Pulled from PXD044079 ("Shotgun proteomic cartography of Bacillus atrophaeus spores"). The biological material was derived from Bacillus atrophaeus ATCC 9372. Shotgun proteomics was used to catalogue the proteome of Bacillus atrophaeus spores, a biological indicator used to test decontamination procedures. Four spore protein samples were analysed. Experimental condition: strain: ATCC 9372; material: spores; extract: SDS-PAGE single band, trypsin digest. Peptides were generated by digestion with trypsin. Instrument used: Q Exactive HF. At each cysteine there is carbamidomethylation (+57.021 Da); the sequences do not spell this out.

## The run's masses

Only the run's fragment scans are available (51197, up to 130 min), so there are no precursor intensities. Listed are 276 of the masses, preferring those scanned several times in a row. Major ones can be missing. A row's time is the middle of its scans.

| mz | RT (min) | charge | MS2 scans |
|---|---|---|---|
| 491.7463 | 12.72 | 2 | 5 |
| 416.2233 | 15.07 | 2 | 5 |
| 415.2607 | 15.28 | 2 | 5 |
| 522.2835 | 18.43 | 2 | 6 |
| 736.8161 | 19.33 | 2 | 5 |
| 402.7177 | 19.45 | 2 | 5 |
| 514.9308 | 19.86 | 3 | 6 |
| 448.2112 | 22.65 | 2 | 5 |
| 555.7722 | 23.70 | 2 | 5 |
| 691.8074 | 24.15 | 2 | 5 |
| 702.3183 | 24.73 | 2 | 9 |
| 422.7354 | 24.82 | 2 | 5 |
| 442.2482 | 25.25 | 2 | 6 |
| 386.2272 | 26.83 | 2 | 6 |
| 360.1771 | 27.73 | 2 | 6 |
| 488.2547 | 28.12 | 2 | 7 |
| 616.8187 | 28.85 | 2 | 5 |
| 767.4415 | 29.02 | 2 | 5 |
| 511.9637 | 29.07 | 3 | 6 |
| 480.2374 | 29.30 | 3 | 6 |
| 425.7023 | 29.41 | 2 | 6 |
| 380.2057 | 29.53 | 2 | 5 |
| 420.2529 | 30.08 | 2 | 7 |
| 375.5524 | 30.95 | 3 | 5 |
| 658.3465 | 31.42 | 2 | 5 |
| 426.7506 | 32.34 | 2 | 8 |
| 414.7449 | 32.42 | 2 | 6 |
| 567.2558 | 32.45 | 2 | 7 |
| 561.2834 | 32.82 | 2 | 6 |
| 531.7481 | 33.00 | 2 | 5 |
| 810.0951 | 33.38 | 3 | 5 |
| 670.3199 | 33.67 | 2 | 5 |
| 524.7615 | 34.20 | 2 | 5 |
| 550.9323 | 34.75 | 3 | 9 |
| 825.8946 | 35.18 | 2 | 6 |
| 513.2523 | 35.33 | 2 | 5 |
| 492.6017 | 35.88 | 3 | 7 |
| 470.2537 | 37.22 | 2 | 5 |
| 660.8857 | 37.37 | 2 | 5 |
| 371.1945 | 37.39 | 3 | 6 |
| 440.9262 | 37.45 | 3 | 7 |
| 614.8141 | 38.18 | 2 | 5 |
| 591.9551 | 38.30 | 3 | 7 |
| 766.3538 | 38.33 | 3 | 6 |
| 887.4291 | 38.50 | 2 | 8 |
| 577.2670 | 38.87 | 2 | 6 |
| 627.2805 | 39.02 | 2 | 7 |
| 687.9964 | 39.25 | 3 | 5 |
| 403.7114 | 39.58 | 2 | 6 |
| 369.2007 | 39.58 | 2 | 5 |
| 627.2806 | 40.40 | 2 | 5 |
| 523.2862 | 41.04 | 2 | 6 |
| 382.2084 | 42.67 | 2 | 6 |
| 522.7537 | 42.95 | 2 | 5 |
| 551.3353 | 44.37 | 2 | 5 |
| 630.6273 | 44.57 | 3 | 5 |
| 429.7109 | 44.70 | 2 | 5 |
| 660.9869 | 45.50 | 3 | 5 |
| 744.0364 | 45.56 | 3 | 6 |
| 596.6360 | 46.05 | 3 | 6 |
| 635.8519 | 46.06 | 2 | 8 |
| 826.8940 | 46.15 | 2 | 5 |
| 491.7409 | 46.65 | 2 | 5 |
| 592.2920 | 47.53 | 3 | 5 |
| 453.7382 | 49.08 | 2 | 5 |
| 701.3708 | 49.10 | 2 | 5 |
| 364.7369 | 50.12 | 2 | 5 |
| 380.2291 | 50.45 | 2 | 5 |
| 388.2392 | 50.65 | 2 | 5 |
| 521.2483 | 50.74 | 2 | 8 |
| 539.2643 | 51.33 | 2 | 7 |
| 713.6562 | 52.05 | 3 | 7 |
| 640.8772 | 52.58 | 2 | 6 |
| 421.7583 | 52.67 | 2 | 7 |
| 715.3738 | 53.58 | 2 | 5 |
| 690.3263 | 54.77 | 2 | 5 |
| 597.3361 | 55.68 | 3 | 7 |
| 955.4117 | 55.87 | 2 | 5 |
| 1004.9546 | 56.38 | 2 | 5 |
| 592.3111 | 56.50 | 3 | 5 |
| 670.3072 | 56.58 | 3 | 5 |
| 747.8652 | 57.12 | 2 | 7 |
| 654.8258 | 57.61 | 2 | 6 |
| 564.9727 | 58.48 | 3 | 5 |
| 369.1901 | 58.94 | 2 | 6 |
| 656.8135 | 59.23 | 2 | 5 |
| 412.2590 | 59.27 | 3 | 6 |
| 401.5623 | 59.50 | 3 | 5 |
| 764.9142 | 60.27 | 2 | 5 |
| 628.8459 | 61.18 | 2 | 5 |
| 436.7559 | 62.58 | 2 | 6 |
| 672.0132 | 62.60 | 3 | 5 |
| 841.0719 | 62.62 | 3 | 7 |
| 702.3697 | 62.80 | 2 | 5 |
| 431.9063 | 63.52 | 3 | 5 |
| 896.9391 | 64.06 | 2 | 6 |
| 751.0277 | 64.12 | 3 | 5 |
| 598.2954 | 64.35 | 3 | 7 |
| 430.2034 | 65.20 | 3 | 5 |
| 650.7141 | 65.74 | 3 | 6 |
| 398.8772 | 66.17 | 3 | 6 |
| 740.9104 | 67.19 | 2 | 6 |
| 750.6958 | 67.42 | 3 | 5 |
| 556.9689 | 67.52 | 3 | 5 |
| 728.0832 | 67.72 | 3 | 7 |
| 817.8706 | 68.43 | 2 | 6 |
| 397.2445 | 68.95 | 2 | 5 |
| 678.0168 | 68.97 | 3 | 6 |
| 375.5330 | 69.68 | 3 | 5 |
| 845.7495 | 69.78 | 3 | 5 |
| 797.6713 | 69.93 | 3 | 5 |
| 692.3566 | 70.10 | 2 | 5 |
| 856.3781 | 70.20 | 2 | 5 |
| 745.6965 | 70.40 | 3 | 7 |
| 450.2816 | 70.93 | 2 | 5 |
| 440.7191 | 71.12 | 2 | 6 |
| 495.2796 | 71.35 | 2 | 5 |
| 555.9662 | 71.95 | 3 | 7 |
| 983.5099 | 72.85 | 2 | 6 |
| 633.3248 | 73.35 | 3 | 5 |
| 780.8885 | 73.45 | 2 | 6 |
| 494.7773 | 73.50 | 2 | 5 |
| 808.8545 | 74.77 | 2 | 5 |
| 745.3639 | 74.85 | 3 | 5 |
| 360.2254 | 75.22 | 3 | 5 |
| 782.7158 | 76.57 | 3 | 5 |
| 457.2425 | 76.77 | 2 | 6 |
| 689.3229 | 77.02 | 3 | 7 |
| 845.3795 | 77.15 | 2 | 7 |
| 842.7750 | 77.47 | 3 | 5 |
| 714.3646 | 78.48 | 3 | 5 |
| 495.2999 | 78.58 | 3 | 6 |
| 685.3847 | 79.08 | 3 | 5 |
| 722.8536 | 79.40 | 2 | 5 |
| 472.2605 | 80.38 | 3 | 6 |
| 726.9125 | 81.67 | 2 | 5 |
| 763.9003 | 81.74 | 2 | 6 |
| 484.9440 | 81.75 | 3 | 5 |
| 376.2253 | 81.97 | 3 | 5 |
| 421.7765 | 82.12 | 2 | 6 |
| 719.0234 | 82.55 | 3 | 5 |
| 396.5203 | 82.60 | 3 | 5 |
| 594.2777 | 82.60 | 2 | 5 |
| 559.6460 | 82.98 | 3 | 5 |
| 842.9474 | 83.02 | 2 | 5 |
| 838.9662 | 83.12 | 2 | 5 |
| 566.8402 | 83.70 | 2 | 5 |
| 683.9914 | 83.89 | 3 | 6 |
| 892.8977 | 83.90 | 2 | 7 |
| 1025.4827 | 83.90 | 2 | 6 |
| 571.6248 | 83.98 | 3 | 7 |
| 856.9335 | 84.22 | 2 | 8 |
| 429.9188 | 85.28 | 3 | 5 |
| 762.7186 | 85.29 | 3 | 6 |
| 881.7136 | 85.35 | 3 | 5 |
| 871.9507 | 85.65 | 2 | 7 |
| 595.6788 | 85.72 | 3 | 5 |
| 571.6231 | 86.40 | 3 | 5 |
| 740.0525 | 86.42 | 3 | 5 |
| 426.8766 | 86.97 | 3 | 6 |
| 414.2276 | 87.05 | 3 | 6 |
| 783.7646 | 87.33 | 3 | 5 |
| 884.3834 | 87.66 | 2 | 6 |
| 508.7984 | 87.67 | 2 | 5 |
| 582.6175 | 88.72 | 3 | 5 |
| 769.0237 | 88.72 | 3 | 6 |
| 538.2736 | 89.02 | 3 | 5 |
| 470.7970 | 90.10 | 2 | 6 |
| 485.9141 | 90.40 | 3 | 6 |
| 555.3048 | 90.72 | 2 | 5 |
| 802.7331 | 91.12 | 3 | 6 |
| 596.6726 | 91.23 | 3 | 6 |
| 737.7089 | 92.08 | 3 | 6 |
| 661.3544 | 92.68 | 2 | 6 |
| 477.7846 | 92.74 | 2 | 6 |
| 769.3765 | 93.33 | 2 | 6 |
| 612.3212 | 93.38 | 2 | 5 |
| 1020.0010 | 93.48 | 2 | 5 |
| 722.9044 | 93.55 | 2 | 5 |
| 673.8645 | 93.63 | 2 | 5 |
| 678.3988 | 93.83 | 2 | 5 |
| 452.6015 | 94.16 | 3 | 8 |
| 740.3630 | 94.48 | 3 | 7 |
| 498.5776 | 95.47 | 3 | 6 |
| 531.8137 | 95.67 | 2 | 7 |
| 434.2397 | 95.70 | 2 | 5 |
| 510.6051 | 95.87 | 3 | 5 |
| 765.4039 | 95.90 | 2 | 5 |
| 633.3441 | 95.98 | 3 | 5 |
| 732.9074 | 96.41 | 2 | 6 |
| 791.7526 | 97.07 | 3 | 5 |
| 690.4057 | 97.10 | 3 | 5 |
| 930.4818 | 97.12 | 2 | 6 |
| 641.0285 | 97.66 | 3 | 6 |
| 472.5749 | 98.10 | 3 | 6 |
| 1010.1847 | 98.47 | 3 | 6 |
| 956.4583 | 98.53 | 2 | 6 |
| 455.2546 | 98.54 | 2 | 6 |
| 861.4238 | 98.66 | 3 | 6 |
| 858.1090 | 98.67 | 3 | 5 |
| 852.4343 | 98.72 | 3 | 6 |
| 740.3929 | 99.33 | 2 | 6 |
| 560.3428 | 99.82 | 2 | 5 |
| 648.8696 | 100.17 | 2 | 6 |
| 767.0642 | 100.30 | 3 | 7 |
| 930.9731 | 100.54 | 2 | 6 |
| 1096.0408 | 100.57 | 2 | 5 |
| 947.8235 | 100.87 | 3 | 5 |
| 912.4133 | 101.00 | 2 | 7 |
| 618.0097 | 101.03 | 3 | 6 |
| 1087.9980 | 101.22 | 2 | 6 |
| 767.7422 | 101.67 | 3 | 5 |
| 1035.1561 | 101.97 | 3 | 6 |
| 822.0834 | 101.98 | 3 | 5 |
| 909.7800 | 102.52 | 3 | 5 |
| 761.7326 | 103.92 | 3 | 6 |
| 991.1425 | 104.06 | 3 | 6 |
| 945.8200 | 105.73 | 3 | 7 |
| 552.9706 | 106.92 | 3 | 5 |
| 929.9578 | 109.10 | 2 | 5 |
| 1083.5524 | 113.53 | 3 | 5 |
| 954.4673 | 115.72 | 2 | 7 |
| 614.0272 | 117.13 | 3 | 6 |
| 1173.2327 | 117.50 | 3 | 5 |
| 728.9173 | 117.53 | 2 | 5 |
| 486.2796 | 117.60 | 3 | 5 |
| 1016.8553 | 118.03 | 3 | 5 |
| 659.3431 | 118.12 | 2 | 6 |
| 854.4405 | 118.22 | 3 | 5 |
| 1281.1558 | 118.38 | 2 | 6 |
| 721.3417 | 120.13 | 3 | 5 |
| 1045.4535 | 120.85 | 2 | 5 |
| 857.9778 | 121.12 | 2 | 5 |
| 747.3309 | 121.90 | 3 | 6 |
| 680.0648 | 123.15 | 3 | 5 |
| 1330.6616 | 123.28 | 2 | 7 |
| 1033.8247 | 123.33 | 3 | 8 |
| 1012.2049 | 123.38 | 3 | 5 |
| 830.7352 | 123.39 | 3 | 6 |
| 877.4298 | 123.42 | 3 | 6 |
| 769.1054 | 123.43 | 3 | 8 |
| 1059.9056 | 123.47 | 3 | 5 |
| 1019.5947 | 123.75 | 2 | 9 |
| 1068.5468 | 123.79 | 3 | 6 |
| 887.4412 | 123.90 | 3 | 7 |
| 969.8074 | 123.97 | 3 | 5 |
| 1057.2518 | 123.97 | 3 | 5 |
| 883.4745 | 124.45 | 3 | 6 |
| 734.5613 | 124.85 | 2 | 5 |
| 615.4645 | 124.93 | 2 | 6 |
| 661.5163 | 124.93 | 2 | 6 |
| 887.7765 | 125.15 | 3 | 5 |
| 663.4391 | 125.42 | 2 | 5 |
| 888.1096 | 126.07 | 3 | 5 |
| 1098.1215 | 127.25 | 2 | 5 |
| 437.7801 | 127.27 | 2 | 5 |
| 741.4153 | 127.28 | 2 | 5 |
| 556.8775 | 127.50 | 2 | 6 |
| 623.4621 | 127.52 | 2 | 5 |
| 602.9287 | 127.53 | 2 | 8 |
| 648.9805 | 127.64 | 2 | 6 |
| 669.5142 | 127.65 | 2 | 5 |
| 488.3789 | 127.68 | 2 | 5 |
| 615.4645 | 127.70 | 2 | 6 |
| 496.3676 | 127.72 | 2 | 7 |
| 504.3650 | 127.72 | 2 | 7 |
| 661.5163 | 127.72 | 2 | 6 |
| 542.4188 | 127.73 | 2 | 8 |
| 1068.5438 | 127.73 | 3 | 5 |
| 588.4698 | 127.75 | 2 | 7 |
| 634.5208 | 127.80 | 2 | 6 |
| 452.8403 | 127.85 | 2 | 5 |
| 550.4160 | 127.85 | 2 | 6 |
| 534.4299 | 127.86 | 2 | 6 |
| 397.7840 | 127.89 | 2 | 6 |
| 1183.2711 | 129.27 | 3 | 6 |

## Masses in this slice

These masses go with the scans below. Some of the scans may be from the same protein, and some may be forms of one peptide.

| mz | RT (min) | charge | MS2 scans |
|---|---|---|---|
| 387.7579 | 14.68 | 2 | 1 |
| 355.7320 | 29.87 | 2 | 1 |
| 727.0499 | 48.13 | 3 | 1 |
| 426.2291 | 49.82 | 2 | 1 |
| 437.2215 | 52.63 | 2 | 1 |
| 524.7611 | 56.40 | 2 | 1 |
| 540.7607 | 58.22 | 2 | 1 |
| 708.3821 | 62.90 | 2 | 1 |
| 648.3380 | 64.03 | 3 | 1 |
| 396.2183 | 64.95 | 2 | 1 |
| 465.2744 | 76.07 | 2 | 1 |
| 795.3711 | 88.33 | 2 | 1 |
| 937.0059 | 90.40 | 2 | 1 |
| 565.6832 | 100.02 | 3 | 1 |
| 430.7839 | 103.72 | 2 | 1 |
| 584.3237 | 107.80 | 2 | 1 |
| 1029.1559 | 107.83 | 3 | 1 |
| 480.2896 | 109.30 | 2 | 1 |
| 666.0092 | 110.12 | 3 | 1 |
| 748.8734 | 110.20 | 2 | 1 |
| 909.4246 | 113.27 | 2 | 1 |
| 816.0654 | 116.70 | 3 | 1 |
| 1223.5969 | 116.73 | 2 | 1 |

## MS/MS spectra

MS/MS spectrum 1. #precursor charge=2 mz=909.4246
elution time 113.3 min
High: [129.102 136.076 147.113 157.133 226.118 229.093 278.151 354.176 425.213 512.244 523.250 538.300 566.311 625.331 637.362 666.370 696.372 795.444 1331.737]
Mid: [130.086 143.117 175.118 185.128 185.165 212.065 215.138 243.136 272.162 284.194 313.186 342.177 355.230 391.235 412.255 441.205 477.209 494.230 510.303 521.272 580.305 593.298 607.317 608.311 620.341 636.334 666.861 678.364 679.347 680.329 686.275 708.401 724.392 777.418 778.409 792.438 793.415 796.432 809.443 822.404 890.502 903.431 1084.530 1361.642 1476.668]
Peptide call: NNLDYNYVWIFNDK
How sure: firm
Assignments: y1 (147.113), y4 (523.250), y5 (636.334), y6 (822.404), y8 (1084.530), y10 (1361.642), y11 (1476.668), b2 (229.093), b3 (342.177), y1-H2O (129.102), y1-NH3 (130.086), b2-NH3 (212.065), imm Y (136.076)

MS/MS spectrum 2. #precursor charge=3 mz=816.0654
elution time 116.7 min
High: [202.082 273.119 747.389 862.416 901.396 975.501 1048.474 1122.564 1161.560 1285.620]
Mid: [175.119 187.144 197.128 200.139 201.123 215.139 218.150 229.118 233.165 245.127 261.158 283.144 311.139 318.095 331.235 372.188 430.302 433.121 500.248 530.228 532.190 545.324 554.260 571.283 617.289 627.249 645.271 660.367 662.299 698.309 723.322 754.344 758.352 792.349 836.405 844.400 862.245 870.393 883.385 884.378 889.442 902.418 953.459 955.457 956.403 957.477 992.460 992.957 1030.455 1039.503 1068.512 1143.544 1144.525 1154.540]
Peptide call: NSAVQAGSGEFLYFLDSDDVIAK
How sure: firm
Assignments: y2 (218.150), y3 (331.235), y4 (430.302), y5 (545.324), y6 (660.367), y7 (747.389), y8 (862.416), y9 (975.501), y10 (1122.564), y11 (1285.620), b2 (202.082), b3 (273.119), b4 (372.188), b5 (500.248), b6 (571.283), b10 (901.396), b11 (1048.474), b12 (1161.560), y2-H2O (200.139), y2-NH3 (201.123), y8-H2O (844.400), y9-H2O (957.477), b6-NH3 (554.260), b8-NH3 (698.309), b9-H2O (754.344), b10-H2O (883.385), b10-NH3 (884.378), b11-H2O (1030.455), b12-H2O (1143.544), b12-NH3 (1144.525), a3 (245.127), int LD (229.118), int FL-CO (233.165), int FL (261.158), int YF-CO (283.144), int YF (311.139), int DSD (318.095), int DSDD (433.121)

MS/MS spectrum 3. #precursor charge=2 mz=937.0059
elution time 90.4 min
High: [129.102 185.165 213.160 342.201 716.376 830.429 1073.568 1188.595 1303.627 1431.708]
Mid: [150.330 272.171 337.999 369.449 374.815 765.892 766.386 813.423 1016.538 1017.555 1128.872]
Peptide call: no peptide assigned

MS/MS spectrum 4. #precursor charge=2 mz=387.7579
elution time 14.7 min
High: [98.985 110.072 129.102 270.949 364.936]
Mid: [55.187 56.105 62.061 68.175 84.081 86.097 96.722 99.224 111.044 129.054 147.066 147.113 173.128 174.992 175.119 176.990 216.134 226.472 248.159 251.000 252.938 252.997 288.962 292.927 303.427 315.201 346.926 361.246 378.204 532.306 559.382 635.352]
Peptide call: SKVVLTK
How sure: good
Assignments: y1 (147.113), y2 (248.159), y3 (361.246), y5 (559.382), b2 (216.134), b3 (315.201), y1-H2O (129.102), imm K-NH3 (84.081), imm L/I (86.097)

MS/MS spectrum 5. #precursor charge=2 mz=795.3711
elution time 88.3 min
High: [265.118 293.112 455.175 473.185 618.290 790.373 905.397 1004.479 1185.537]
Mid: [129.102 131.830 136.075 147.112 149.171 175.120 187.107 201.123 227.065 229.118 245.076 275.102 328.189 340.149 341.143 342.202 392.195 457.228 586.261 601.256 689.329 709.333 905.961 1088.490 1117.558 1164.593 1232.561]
Peptide call: EDLDLVDTAPENMK
How sure: firm
Assignments: y1 (147.112), y3 (392.195), y5 (618.290), y6 (689.329), y7 (790.373), y8 (905.397), y9 (1004.479), y10 (1117.558), y11 (1232.561), b2 (245.076), b4 (473.185), b5 (586.261), y1-H2O (129.102), y5-NH3 (601.256), b2-H2O (227.065), b3-H2O (340.149), b4-H2O (455.175), int DL-CO (201.123), int DL (229.118), int PEN (341.143), int LDL (342.202), int DLDL (457.228)

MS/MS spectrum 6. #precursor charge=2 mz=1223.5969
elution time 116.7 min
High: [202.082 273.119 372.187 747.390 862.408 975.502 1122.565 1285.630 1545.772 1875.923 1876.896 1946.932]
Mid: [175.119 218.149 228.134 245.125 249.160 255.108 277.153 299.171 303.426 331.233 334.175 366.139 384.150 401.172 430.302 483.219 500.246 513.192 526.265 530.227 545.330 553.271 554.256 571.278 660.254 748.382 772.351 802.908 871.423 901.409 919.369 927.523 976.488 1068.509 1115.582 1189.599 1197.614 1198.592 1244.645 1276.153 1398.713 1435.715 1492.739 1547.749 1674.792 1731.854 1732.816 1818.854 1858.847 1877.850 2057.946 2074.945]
Same neutral mass as scan 2, in a different charge state and at about the same time. Shared peaks include that scan's y3, y4, y5, y7, y8, y9, y10 and y11.
Peptide call: NSAVQAGSGEFLYFLDSDDVIAK
How sure: firm
Assignments: y2 (218.149), y3 (331.233), y4 (430.302), y5 (545.330), y7 (747.390), y8 (862.408), y9 (975.502), y10 (1122.565), y11 (1285.630), y12 (1398.713), y13 (1545.772), y15 (1731.854), y18 (1946.932), b2 (202.082), b3 (273.119), b4 (372.187), b5 (500.246), b6 (571.278), b9 (772.351), b10 (901.409), y19-NH3 (2057.946), b3-H2O (255.108), b5-NH3 (483.219), b6-H2O (553.271), b6-NH3 (554.256), a3 (245.125), int VQ (228.134), int LY-CO (249.160), int LY (277.153), int AVQ (299.171)

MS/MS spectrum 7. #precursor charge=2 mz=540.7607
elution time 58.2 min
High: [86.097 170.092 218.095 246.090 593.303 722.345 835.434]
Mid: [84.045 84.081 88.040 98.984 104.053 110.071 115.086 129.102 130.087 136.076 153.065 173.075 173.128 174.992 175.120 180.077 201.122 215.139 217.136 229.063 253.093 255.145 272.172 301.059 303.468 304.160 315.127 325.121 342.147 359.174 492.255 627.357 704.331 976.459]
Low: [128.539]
Peptide call: NMLETGYPR
How sure: firm
Assignments: y1 (175.120), y2 (272.172), y4 (492.255), y5 (593.303), y6 (722.345), y7 (835.434), b2 (246.090), b3 (359.174), y2-NH3 (255.145), y6-H2O (704.331), b2-NH3 (229.063), b3-NH3 (342.147), a2 (218.095), imm E-H2O (84.045), imm L/I (86.097), imm M (104.053), imm Y (136.076)

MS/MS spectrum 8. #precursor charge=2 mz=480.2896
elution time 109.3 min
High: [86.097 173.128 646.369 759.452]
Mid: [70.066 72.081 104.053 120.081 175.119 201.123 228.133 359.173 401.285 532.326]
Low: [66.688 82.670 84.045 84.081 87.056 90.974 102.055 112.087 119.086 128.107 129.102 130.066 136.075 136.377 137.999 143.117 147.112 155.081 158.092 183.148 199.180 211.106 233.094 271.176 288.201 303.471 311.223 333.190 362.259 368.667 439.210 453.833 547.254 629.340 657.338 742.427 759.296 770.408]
Peptide call: SILNMLIR
How sure: firm
Assignments: y1 (175.119), y2 (288.201), y3 (401.285), y4 (532.326), y5 (646.369), y6 (759.452), b2 (201.123), y1-NH3 (158.092), y2-NH3 (271.176), y5-NH3 (629.340), y6-NH3 (742.427), a2 (173.128), int LN (228.133), int LNM (359.173), imm L/I (86.097), imm N (87.056), imm M (104.053), imm R-NH3 (112.087)

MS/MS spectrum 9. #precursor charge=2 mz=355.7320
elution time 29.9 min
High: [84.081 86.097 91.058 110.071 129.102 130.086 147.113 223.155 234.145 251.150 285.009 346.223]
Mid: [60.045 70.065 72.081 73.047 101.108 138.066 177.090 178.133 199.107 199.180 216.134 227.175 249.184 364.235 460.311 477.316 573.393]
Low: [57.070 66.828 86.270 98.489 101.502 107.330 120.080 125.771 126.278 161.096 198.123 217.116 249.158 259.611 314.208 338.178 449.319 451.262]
Peptide call: unassigned

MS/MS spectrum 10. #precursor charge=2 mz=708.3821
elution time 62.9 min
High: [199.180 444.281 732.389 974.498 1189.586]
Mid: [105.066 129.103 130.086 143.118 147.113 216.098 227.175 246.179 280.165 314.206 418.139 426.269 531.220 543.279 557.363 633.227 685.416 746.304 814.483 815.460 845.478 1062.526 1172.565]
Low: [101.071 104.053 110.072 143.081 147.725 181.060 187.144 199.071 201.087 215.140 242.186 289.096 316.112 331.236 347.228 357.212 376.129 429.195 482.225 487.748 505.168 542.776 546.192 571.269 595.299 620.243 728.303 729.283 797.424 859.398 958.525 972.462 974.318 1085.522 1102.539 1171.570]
Peptide call: IISQCEQIPTVK
How sure: firm
Assignments: y1 (147.113), y2 (246.179), y3 (347.228), y4 (444.281), y5 (557.363), y6 (685.416), y8 (974.498), y8++ (487.748), y9 (1102.539), y10 (1189.586), y10++ (595.299), b2 (227.175), b3 (314.206), b7 (859.398), y1-H2O (129.103), y1-NH3 (130.086), y4-H2O (426.269), y9-NH3 (1085.522), y9-H2O++ (542.776), y10-H2O (1171.570), y10-NH3 (1172.565), a2 (199.180), int SQ (216.098), int QC (289.096), int SQC (376.129), int QCE (418.139), int SQCE (505.168), int CEQI (531.220), imm Q (101.071)

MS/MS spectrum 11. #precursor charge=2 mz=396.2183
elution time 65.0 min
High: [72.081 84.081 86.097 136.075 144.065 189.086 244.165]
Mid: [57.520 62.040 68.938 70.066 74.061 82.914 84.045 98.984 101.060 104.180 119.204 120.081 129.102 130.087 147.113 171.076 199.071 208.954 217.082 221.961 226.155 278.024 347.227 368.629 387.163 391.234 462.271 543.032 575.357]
Peptide call: DTIAFPK
How sure: firm
Assignments: y1 (147.113), y2 (244.165), y3 (391.234), y4 (462.271), y5 (575.357), b2 (217.082), y1-H2O (129.102), y1-NH3 (130.087), y2-H2O (226.155), b2-H2O (199.071), a2 (189.086), imm P (70.066), imm T (74.061), imm K-NH3 (84.081), imm L/I (86.097), imm F (120.081)

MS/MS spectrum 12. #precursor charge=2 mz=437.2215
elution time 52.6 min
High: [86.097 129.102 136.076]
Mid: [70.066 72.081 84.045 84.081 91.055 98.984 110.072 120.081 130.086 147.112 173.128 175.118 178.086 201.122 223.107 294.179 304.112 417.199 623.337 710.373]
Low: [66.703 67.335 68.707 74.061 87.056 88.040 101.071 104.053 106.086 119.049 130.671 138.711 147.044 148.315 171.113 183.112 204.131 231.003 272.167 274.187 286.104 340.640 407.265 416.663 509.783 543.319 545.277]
Peptide call: YSSEIFK
How sure: firm
Assignments: y1 (147.112), y2 (294.179), y3 (407.265), y5 (623.337), y6 (710.373), y1-H2O (129.102), y1-NH3 (130.086), a2 (223.107), int SSE-H2O (286.104), int SSE (304.112), int SSEI (417.199), imm E-H2O (84.045), imm K-NH3 (84.081), imm L/I (86.097), imm F (120.081), imm Y (136.076)

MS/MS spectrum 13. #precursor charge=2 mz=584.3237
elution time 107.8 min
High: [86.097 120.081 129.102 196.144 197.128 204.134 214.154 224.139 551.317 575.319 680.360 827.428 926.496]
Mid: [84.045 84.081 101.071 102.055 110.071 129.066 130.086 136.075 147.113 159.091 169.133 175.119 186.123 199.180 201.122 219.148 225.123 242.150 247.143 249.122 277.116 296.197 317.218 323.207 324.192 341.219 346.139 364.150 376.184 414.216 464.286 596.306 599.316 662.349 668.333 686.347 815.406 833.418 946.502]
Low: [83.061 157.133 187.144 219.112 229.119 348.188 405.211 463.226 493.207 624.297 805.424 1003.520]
Peptide call: QIVFESFLGK
How sure: firm
Assignments: y1 (147.113), y2 (204.134), y3 (317.218), y4 (464.286), y5 (551.317), y6 (680.360), y7 (827.428), y7++ (414.216), y8 (926.496), b2 (242.150), b3 (341.219), y1-H2O (129.102), y1-NH3 (130.086), y2-H2O (186.123), y6-H2O (662.349), y7-H2O++ (405.211), b2-H2O (224.139), b2-NH3 (225.123), b3-H2O (323.207), b3-NH3 (324.192), b5-H2O (599.316), b6-H2O (686.347), b7-H2O (833.418), b8-H2O (946.502), b9-H2O (1003.520), a1 (101.071), a2 (214.154), precursor-H2O++ (575.319), int VF-CO (219.148), int VF (247.143), int FE-CO (249.122), int FE (277.116), int FES-H2O (346.139), int SFL (348.188), int FES (364.150), int VFE (376.184), imm E-H2O (84.045), imm K-NH3 (84.081), imm L/I (86.097), imm E (102.055), imm F (120.081)

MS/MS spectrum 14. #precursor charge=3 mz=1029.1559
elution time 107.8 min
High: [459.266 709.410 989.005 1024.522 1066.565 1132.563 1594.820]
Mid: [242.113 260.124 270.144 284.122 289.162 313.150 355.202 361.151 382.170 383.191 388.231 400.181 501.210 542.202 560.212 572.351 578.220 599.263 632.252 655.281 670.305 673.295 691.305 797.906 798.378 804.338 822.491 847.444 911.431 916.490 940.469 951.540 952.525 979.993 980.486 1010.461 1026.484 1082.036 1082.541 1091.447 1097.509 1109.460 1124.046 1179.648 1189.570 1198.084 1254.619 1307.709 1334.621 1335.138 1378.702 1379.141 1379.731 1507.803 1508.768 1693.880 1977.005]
Peptide call: TASASCLMTDAPGEVSEAQLDELHLAVNR
How sure: firm
Assignments: y2 (289.162), y3 (388.231), y4 (459.266), y5 (572.351), y6 (709.410), y6++ (355.202), y7 (822.491), y8 (951.540), y9 (1066.565), y10 (1179.648), y11 (1307.709), y13 (1507.803), y14 (1594.820), y14++ (797.906), y15 (1693.880), y15++ (847.444), y17++ (940.469), y18 (1977.005), y18++ (989.005), y19++ (1024.522), y20++ (1082.036), y21++ (1132.563), y22++ (1198.084), y23++ (1254.619), y24++ (1334.621), b3 (260.124), b6 (578.220), b7 (691.305), b11 (1109.460), y18-H2O++ (979.993), y18-NH3++ (980.486), y21-NH3++ (1124.046), y22-NH3++ (1189.570), b3-H2O (242.113), b4-H2O (313.150), b5-H2O (400.181), b6-H2O (560.212), b7-H2O (673.295), b8-H2O (804.338), b11-H2O (1091.447), int DAP (284.122), int SCL (361.151), int PGEV (383.191), int PGEVSE (599.263), y20++ M+1 (1082.541)

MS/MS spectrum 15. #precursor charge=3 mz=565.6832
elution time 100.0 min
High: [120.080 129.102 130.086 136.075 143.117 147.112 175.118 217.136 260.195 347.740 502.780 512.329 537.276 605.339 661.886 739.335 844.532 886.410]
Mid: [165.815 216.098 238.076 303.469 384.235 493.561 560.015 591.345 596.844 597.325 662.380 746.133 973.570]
Peptide call: RLNKPLELMNIILK
How sure: firm
Assignments: y1 (147.112), y2 (260.195), y7 (844.532), y8 (973.570), b3 (384.235), b4 (512.329), b10++ (605.339), b11++ (661.886), y1-H2O (129.102), y1-NH3 (130.086), precursor-NH3+++ (560.015)

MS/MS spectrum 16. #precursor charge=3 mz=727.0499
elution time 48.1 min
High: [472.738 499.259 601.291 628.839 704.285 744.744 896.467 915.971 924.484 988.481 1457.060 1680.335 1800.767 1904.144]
Peptide call: LRNDPITNPGIMQKPNENK
How sure: tentative
Assignments: y5 (601.291), y8 (988.481), b4 (499.259), b8 (924.484)

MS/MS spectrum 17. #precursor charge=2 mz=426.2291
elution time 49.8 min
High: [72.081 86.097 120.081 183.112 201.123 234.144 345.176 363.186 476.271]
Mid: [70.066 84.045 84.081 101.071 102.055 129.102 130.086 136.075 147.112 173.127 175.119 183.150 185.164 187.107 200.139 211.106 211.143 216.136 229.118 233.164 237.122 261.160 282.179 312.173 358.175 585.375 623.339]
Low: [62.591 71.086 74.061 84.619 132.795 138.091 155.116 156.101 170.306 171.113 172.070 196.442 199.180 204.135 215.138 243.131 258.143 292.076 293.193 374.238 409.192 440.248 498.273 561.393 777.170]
Peptide call: EVFLESK
How sure: firm
Assignments: y1 (147.112), y2 (234.144), y3 (363.186), y4 (476.271), y5 (623.339), y5++ (312.173), b2 (229.118), y1-H2O (129.102), y1-NH3 (130.086), y2-H2O (216.136), y3-H2O (345.176), b2-H2O (211.106), b3-H2O (358.175), a1 (102.055), a2 (201.123), int LE-CO (215.138), int FL-CO (233.164), int LE (243.131), int FL (261.160), imm V (72.081), imm E-H2O (84.045), imm K-NH3 (84.081), imm L/I (86.097), imm F (120.081)

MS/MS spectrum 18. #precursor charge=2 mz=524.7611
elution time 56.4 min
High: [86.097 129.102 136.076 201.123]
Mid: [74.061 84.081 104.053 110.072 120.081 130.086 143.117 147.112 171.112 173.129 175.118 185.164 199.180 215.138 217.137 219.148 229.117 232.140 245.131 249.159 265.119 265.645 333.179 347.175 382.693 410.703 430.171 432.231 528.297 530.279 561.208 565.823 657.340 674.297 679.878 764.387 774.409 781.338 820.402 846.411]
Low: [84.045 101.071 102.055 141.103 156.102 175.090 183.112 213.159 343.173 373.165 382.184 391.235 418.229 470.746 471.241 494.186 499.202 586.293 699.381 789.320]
Peptide call: DIYEHMIK
How sure: firm
Assignments: y1 (147.112), y3 (391.235), y4 (528.297), y5 (657.340), y6 (820.402), y6++ (410.703), b2 (229.117), b6 (789.320), y1-H2O (129.102), y1-NH3 (130.086), a2 (201.123), int MI-CO (217.137), int MI (245.131), int YEH (430.171), int YEHM (561.208), imm E-H2O (84.045), imm K-NH3 (84.081), imm L/I (86.097), imm E (102.055), imm M (104.053), imm H (110.072), imm Y (136.076)

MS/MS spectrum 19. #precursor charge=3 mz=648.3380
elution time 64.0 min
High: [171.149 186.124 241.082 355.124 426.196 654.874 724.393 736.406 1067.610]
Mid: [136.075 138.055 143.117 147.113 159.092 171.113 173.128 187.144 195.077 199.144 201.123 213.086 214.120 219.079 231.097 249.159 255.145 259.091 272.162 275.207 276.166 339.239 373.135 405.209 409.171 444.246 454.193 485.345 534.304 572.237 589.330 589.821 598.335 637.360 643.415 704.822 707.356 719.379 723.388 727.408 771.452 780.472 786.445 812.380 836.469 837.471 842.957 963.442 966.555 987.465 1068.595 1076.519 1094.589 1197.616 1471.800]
Peptide call: EENVYLQTWHGTPLKK
How sure: firm
Assignments: y1 (147.113), y2 (275.207), y4 (485.345), y6 (643.415), y7 (780.472), y8 (966.555), y9 (1067.610), y9++ (534.304), y10++ (598.335), y11++ (654.874), y12 (1471.800), y12++ (736.406), y14++ (842.957), b2 (259.091), b3 (373.135), y10-H2O++ (589.330), y10-NH3++ (589.821), y12-H2O++ (727.408), b2-H2O (241.082), b3-H2O (355.124), b4-H2O (454.193), a2 (231.097), int NV-CO (186.124), int NV (214.120), int PLK (339.239), imm Y (136.075), imm W (159.092)

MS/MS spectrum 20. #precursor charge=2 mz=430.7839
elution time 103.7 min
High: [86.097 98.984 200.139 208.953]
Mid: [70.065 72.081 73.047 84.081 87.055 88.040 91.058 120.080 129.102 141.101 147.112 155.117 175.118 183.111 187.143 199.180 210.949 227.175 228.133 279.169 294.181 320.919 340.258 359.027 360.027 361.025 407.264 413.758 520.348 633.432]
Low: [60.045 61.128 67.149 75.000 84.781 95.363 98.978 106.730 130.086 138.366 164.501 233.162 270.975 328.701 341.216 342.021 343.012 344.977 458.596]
Peptide call: NIILLFK
How sure: firm
Assignments: y1 (147.112), y2 (294.181), y3 (407.264), y4 (520.348), y5 (633.432), b2 (228.133), b3 (341.216), y1-H2O (129.102), y1-NH3 (130.086), a1 (87.055), a2 (200.139), int II-CO (199.180), int II (227.175), int IIL (340.258), imm K-NH3 (84.081), imm L/I (86.097), imm F (120.080)

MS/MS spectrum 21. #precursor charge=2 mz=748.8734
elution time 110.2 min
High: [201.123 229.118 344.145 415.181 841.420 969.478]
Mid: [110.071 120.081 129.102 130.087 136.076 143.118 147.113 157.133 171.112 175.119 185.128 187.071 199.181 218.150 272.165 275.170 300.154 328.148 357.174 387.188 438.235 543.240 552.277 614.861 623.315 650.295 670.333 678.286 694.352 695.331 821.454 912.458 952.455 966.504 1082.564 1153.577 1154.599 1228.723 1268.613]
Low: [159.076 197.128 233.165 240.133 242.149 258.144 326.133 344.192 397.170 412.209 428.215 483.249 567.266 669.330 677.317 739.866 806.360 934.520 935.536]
Peptide call: DIDALGAFAANYGAK
How sure: firm
Assignments: y1 (147.113), y2 (218.150), y3 (275.170), y4 (438.235), y5 (552.277), y6 (623.315), y7 (694.352), y8 (841.420), y9 (912.458), y10 (969.478), y11 (1082.564), b2 (229.118), b3 (344.145), b4 (415.181), y1-H2O (129.102), y1-NH3 (130.087), y3-NH3 (258.144), y10-NH3 (952.455), b3-H2O (326.133), b4-H2O (397.170), a2 (201.123), a4 (387.188), precursor-H2O++ (739.866), int LG-CO (143.118), int AL-CO (157.133), int DA-CO (159.076), int LG (171.112), int AL (185.128), int DA (187.071), int ALG (242.149), int IDA (300.154), int DALG (357.174), imm F (120.081), imm Y (136.076)

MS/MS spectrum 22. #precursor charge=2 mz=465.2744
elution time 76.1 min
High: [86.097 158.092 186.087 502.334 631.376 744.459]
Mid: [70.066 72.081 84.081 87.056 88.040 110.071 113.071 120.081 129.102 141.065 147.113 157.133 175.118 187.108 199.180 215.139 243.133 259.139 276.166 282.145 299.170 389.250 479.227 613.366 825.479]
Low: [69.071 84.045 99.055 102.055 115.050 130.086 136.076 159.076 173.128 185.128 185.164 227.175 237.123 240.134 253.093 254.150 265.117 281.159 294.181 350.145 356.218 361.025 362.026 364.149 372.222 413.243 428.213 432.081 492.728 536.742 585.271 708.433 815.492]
Peptide call: NAIELLTR
How sure: firm
Assignments: y1 (175.118), y2 (276.166), y3 (389.250), y4 (502.334), y5 (631.376), y6 (744.459), y7 (815.492), b2 (186.087), b3 (299.170), b4 (428.213), y2-NH3 (259.139), y3-NH3 (372.222), y5-H2O (613.366), b3-H2O (281.159), b3-NH3 (282.145), a1 (87.056), a2 (158.092), int AI-CO (157.133), int AI (185.128), int LL-CO (199.180), int LT (215.139), int LL (227.175), int IE (243.133), int IEL (356.218), imm E-H2O (84.045), imm L/I (86.097), imm E (102.055)

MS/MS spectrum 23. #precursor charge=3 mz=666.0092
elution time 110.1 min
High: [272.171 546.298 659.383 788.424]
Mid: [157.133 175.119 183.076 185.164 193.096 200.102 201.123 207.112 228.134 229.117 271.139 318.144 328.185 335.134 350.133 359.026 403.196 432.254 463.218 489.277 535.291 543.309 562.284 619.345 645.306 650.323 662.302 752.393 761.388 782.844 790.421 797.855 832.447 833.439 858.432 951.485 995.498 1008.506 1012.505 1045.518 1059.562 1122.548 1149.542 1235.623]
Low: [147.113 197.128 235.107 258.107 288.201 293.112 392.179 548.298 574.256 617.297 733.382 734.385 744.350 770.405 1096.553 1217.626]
Peptide call: AQAYDLVLNGYELGGGSIR
How sure: firm
Assignments: y1 (175.119), y2 (288.201), y4 (432.254), y5 (489.277), y6 (546.298), y7 (659.383), y8 (788.424), y9 (951.485), y10 (1008.506), y11 (1122.548), y12 (1235.623), b2 (200.102), b3 (271.139), b6 (662.302), b7 (761.388), b10 (1045.518), y8-H2O (770.405), y12-H2O (1217.626), b2-NH3 (183.076), b7-NH3 (744.350), a7 (733.382), int SI (201.123), int AY-CO (207.112), int LN (228.134), int DL (229.117), int AY (235.107), int YE (293.112), int DLV (328.185), int NGY (335.134), int AYD (350.133), int YDL (392.179), int AYDL (463.218)

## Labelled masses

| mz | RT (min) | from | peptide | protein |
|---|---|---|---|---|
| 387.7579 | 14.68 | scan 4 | SKVVLTK | Teichoic acid biosynthesis protein F (A0ABN3ZDI9) |
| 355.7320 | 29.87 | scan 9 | unknown | - |
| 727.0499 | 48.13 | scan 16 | LRNDPITNPGIMQKPNENK (uncertain) | Teichoic acid biosynthesis protein F (A0ABN3ZDI9), if the peptide is right |
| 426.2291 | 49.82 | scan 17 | EVFLESK | Teichoic acid biosynthesis protein F (A0ABN3ZDI9) |
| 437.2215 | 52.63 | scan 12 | YSSEIFK | Teichoic acid biosynthesis protein F (A0ABN3ZDI9) |
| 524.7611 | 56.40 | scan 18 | DIYEHMIK | Teichoic acid biosynthesis protein F (A0ABN3ZDI9) |
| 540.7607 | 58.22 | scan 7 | NMLETGYPR | Teichoic acid biosynthesis protein F (A0ABN3ZDI9) |
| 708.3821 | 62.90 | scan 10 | IISQCEQIPTVK | Teichoic acid biosynthesis protein F (A0ABN3ZDI9) |
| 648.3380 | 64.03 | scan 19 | EENVYLQTWHGTPLKK | Teichoic acid biosynthesis protein F (A0ABN3ZDI9) |
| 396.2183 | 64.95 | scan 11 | DTIAFPK | aspS |
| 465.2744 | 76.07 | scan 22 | NAIELLTR | Teichoic acid biosynthesis protein F (A0ABN3ZDI9) |
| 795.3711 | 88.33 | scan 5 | EDLDLVDTAPENMK | aspS |
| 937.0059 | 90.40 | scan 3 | unknown | - |
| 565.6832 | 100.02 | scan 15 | RLNKPLELMNIILK | Teichoic acid biosynthesis protein F (A0ABN3ZDI9) |
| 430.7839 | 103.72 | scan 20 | NIILLFK | Teichoic acid biosynthesis protein F (A0ABN3ZDI9) |
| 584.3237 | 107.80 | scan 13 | QIVFESFLGK | Teichoic acid biosynthesis protein F (A0ABN3ZDI9) |
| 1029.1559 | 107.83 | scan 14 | TASASCLMTDAPGEVSEAQLDELHLAVNR | aspS |
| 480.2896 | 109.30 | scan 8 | SILNMLIR | Teichoic acid biosynthesis protein F (A0ABN3ZDI9) |
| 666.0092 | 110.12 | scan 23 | AQAYDLVLNGYELGGGSIR | aspS |
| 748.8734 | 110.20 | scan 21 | DIDALGAFAANYGAK | aspS |
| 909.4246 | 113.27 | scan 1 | NNLDYNYVWIFNDK | Teichoic acid biosynthesis protein F (A0ABN3ZDI9) |
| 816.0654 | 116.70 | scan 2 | NSAVQAGSGEFLYFLDSDDVIAK | Teichoic acid biosynthesis protein F (A0ABN3ZDI9) |
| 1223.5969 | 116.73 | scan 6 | NSAVQAGSGEFLYFLDSDDVIAK | Teichoic acid biosynthesis protein F (A0ABN3ZDI9) |

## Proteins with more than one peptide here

- Scans 1, 2, 4, 6, 7, 8, 10, 12, 13, 15, 17, 18, 19, 20 and 22: 14 peptides of Teichoic acid biosynthesis protein F (BATR1942_15750, A0ABN3ZDI9). These scans cover residues 95-125, 139-152, 155-161, 171-178, 205-216, 278-284, 371-380, 388-409, 451-466, 501-507, 515-523 and 724-730 of its 730 residues. Scan 16 may belong here too.
- Scans 5, 11, 14, 21 and 23: 5 peptides of Aspartate--tRNA(Asp/Asn) ligase (aspS, A0ABM5LZS3). These scans cover residues 340-354, 460-492 and 553-588 of its 592 residues.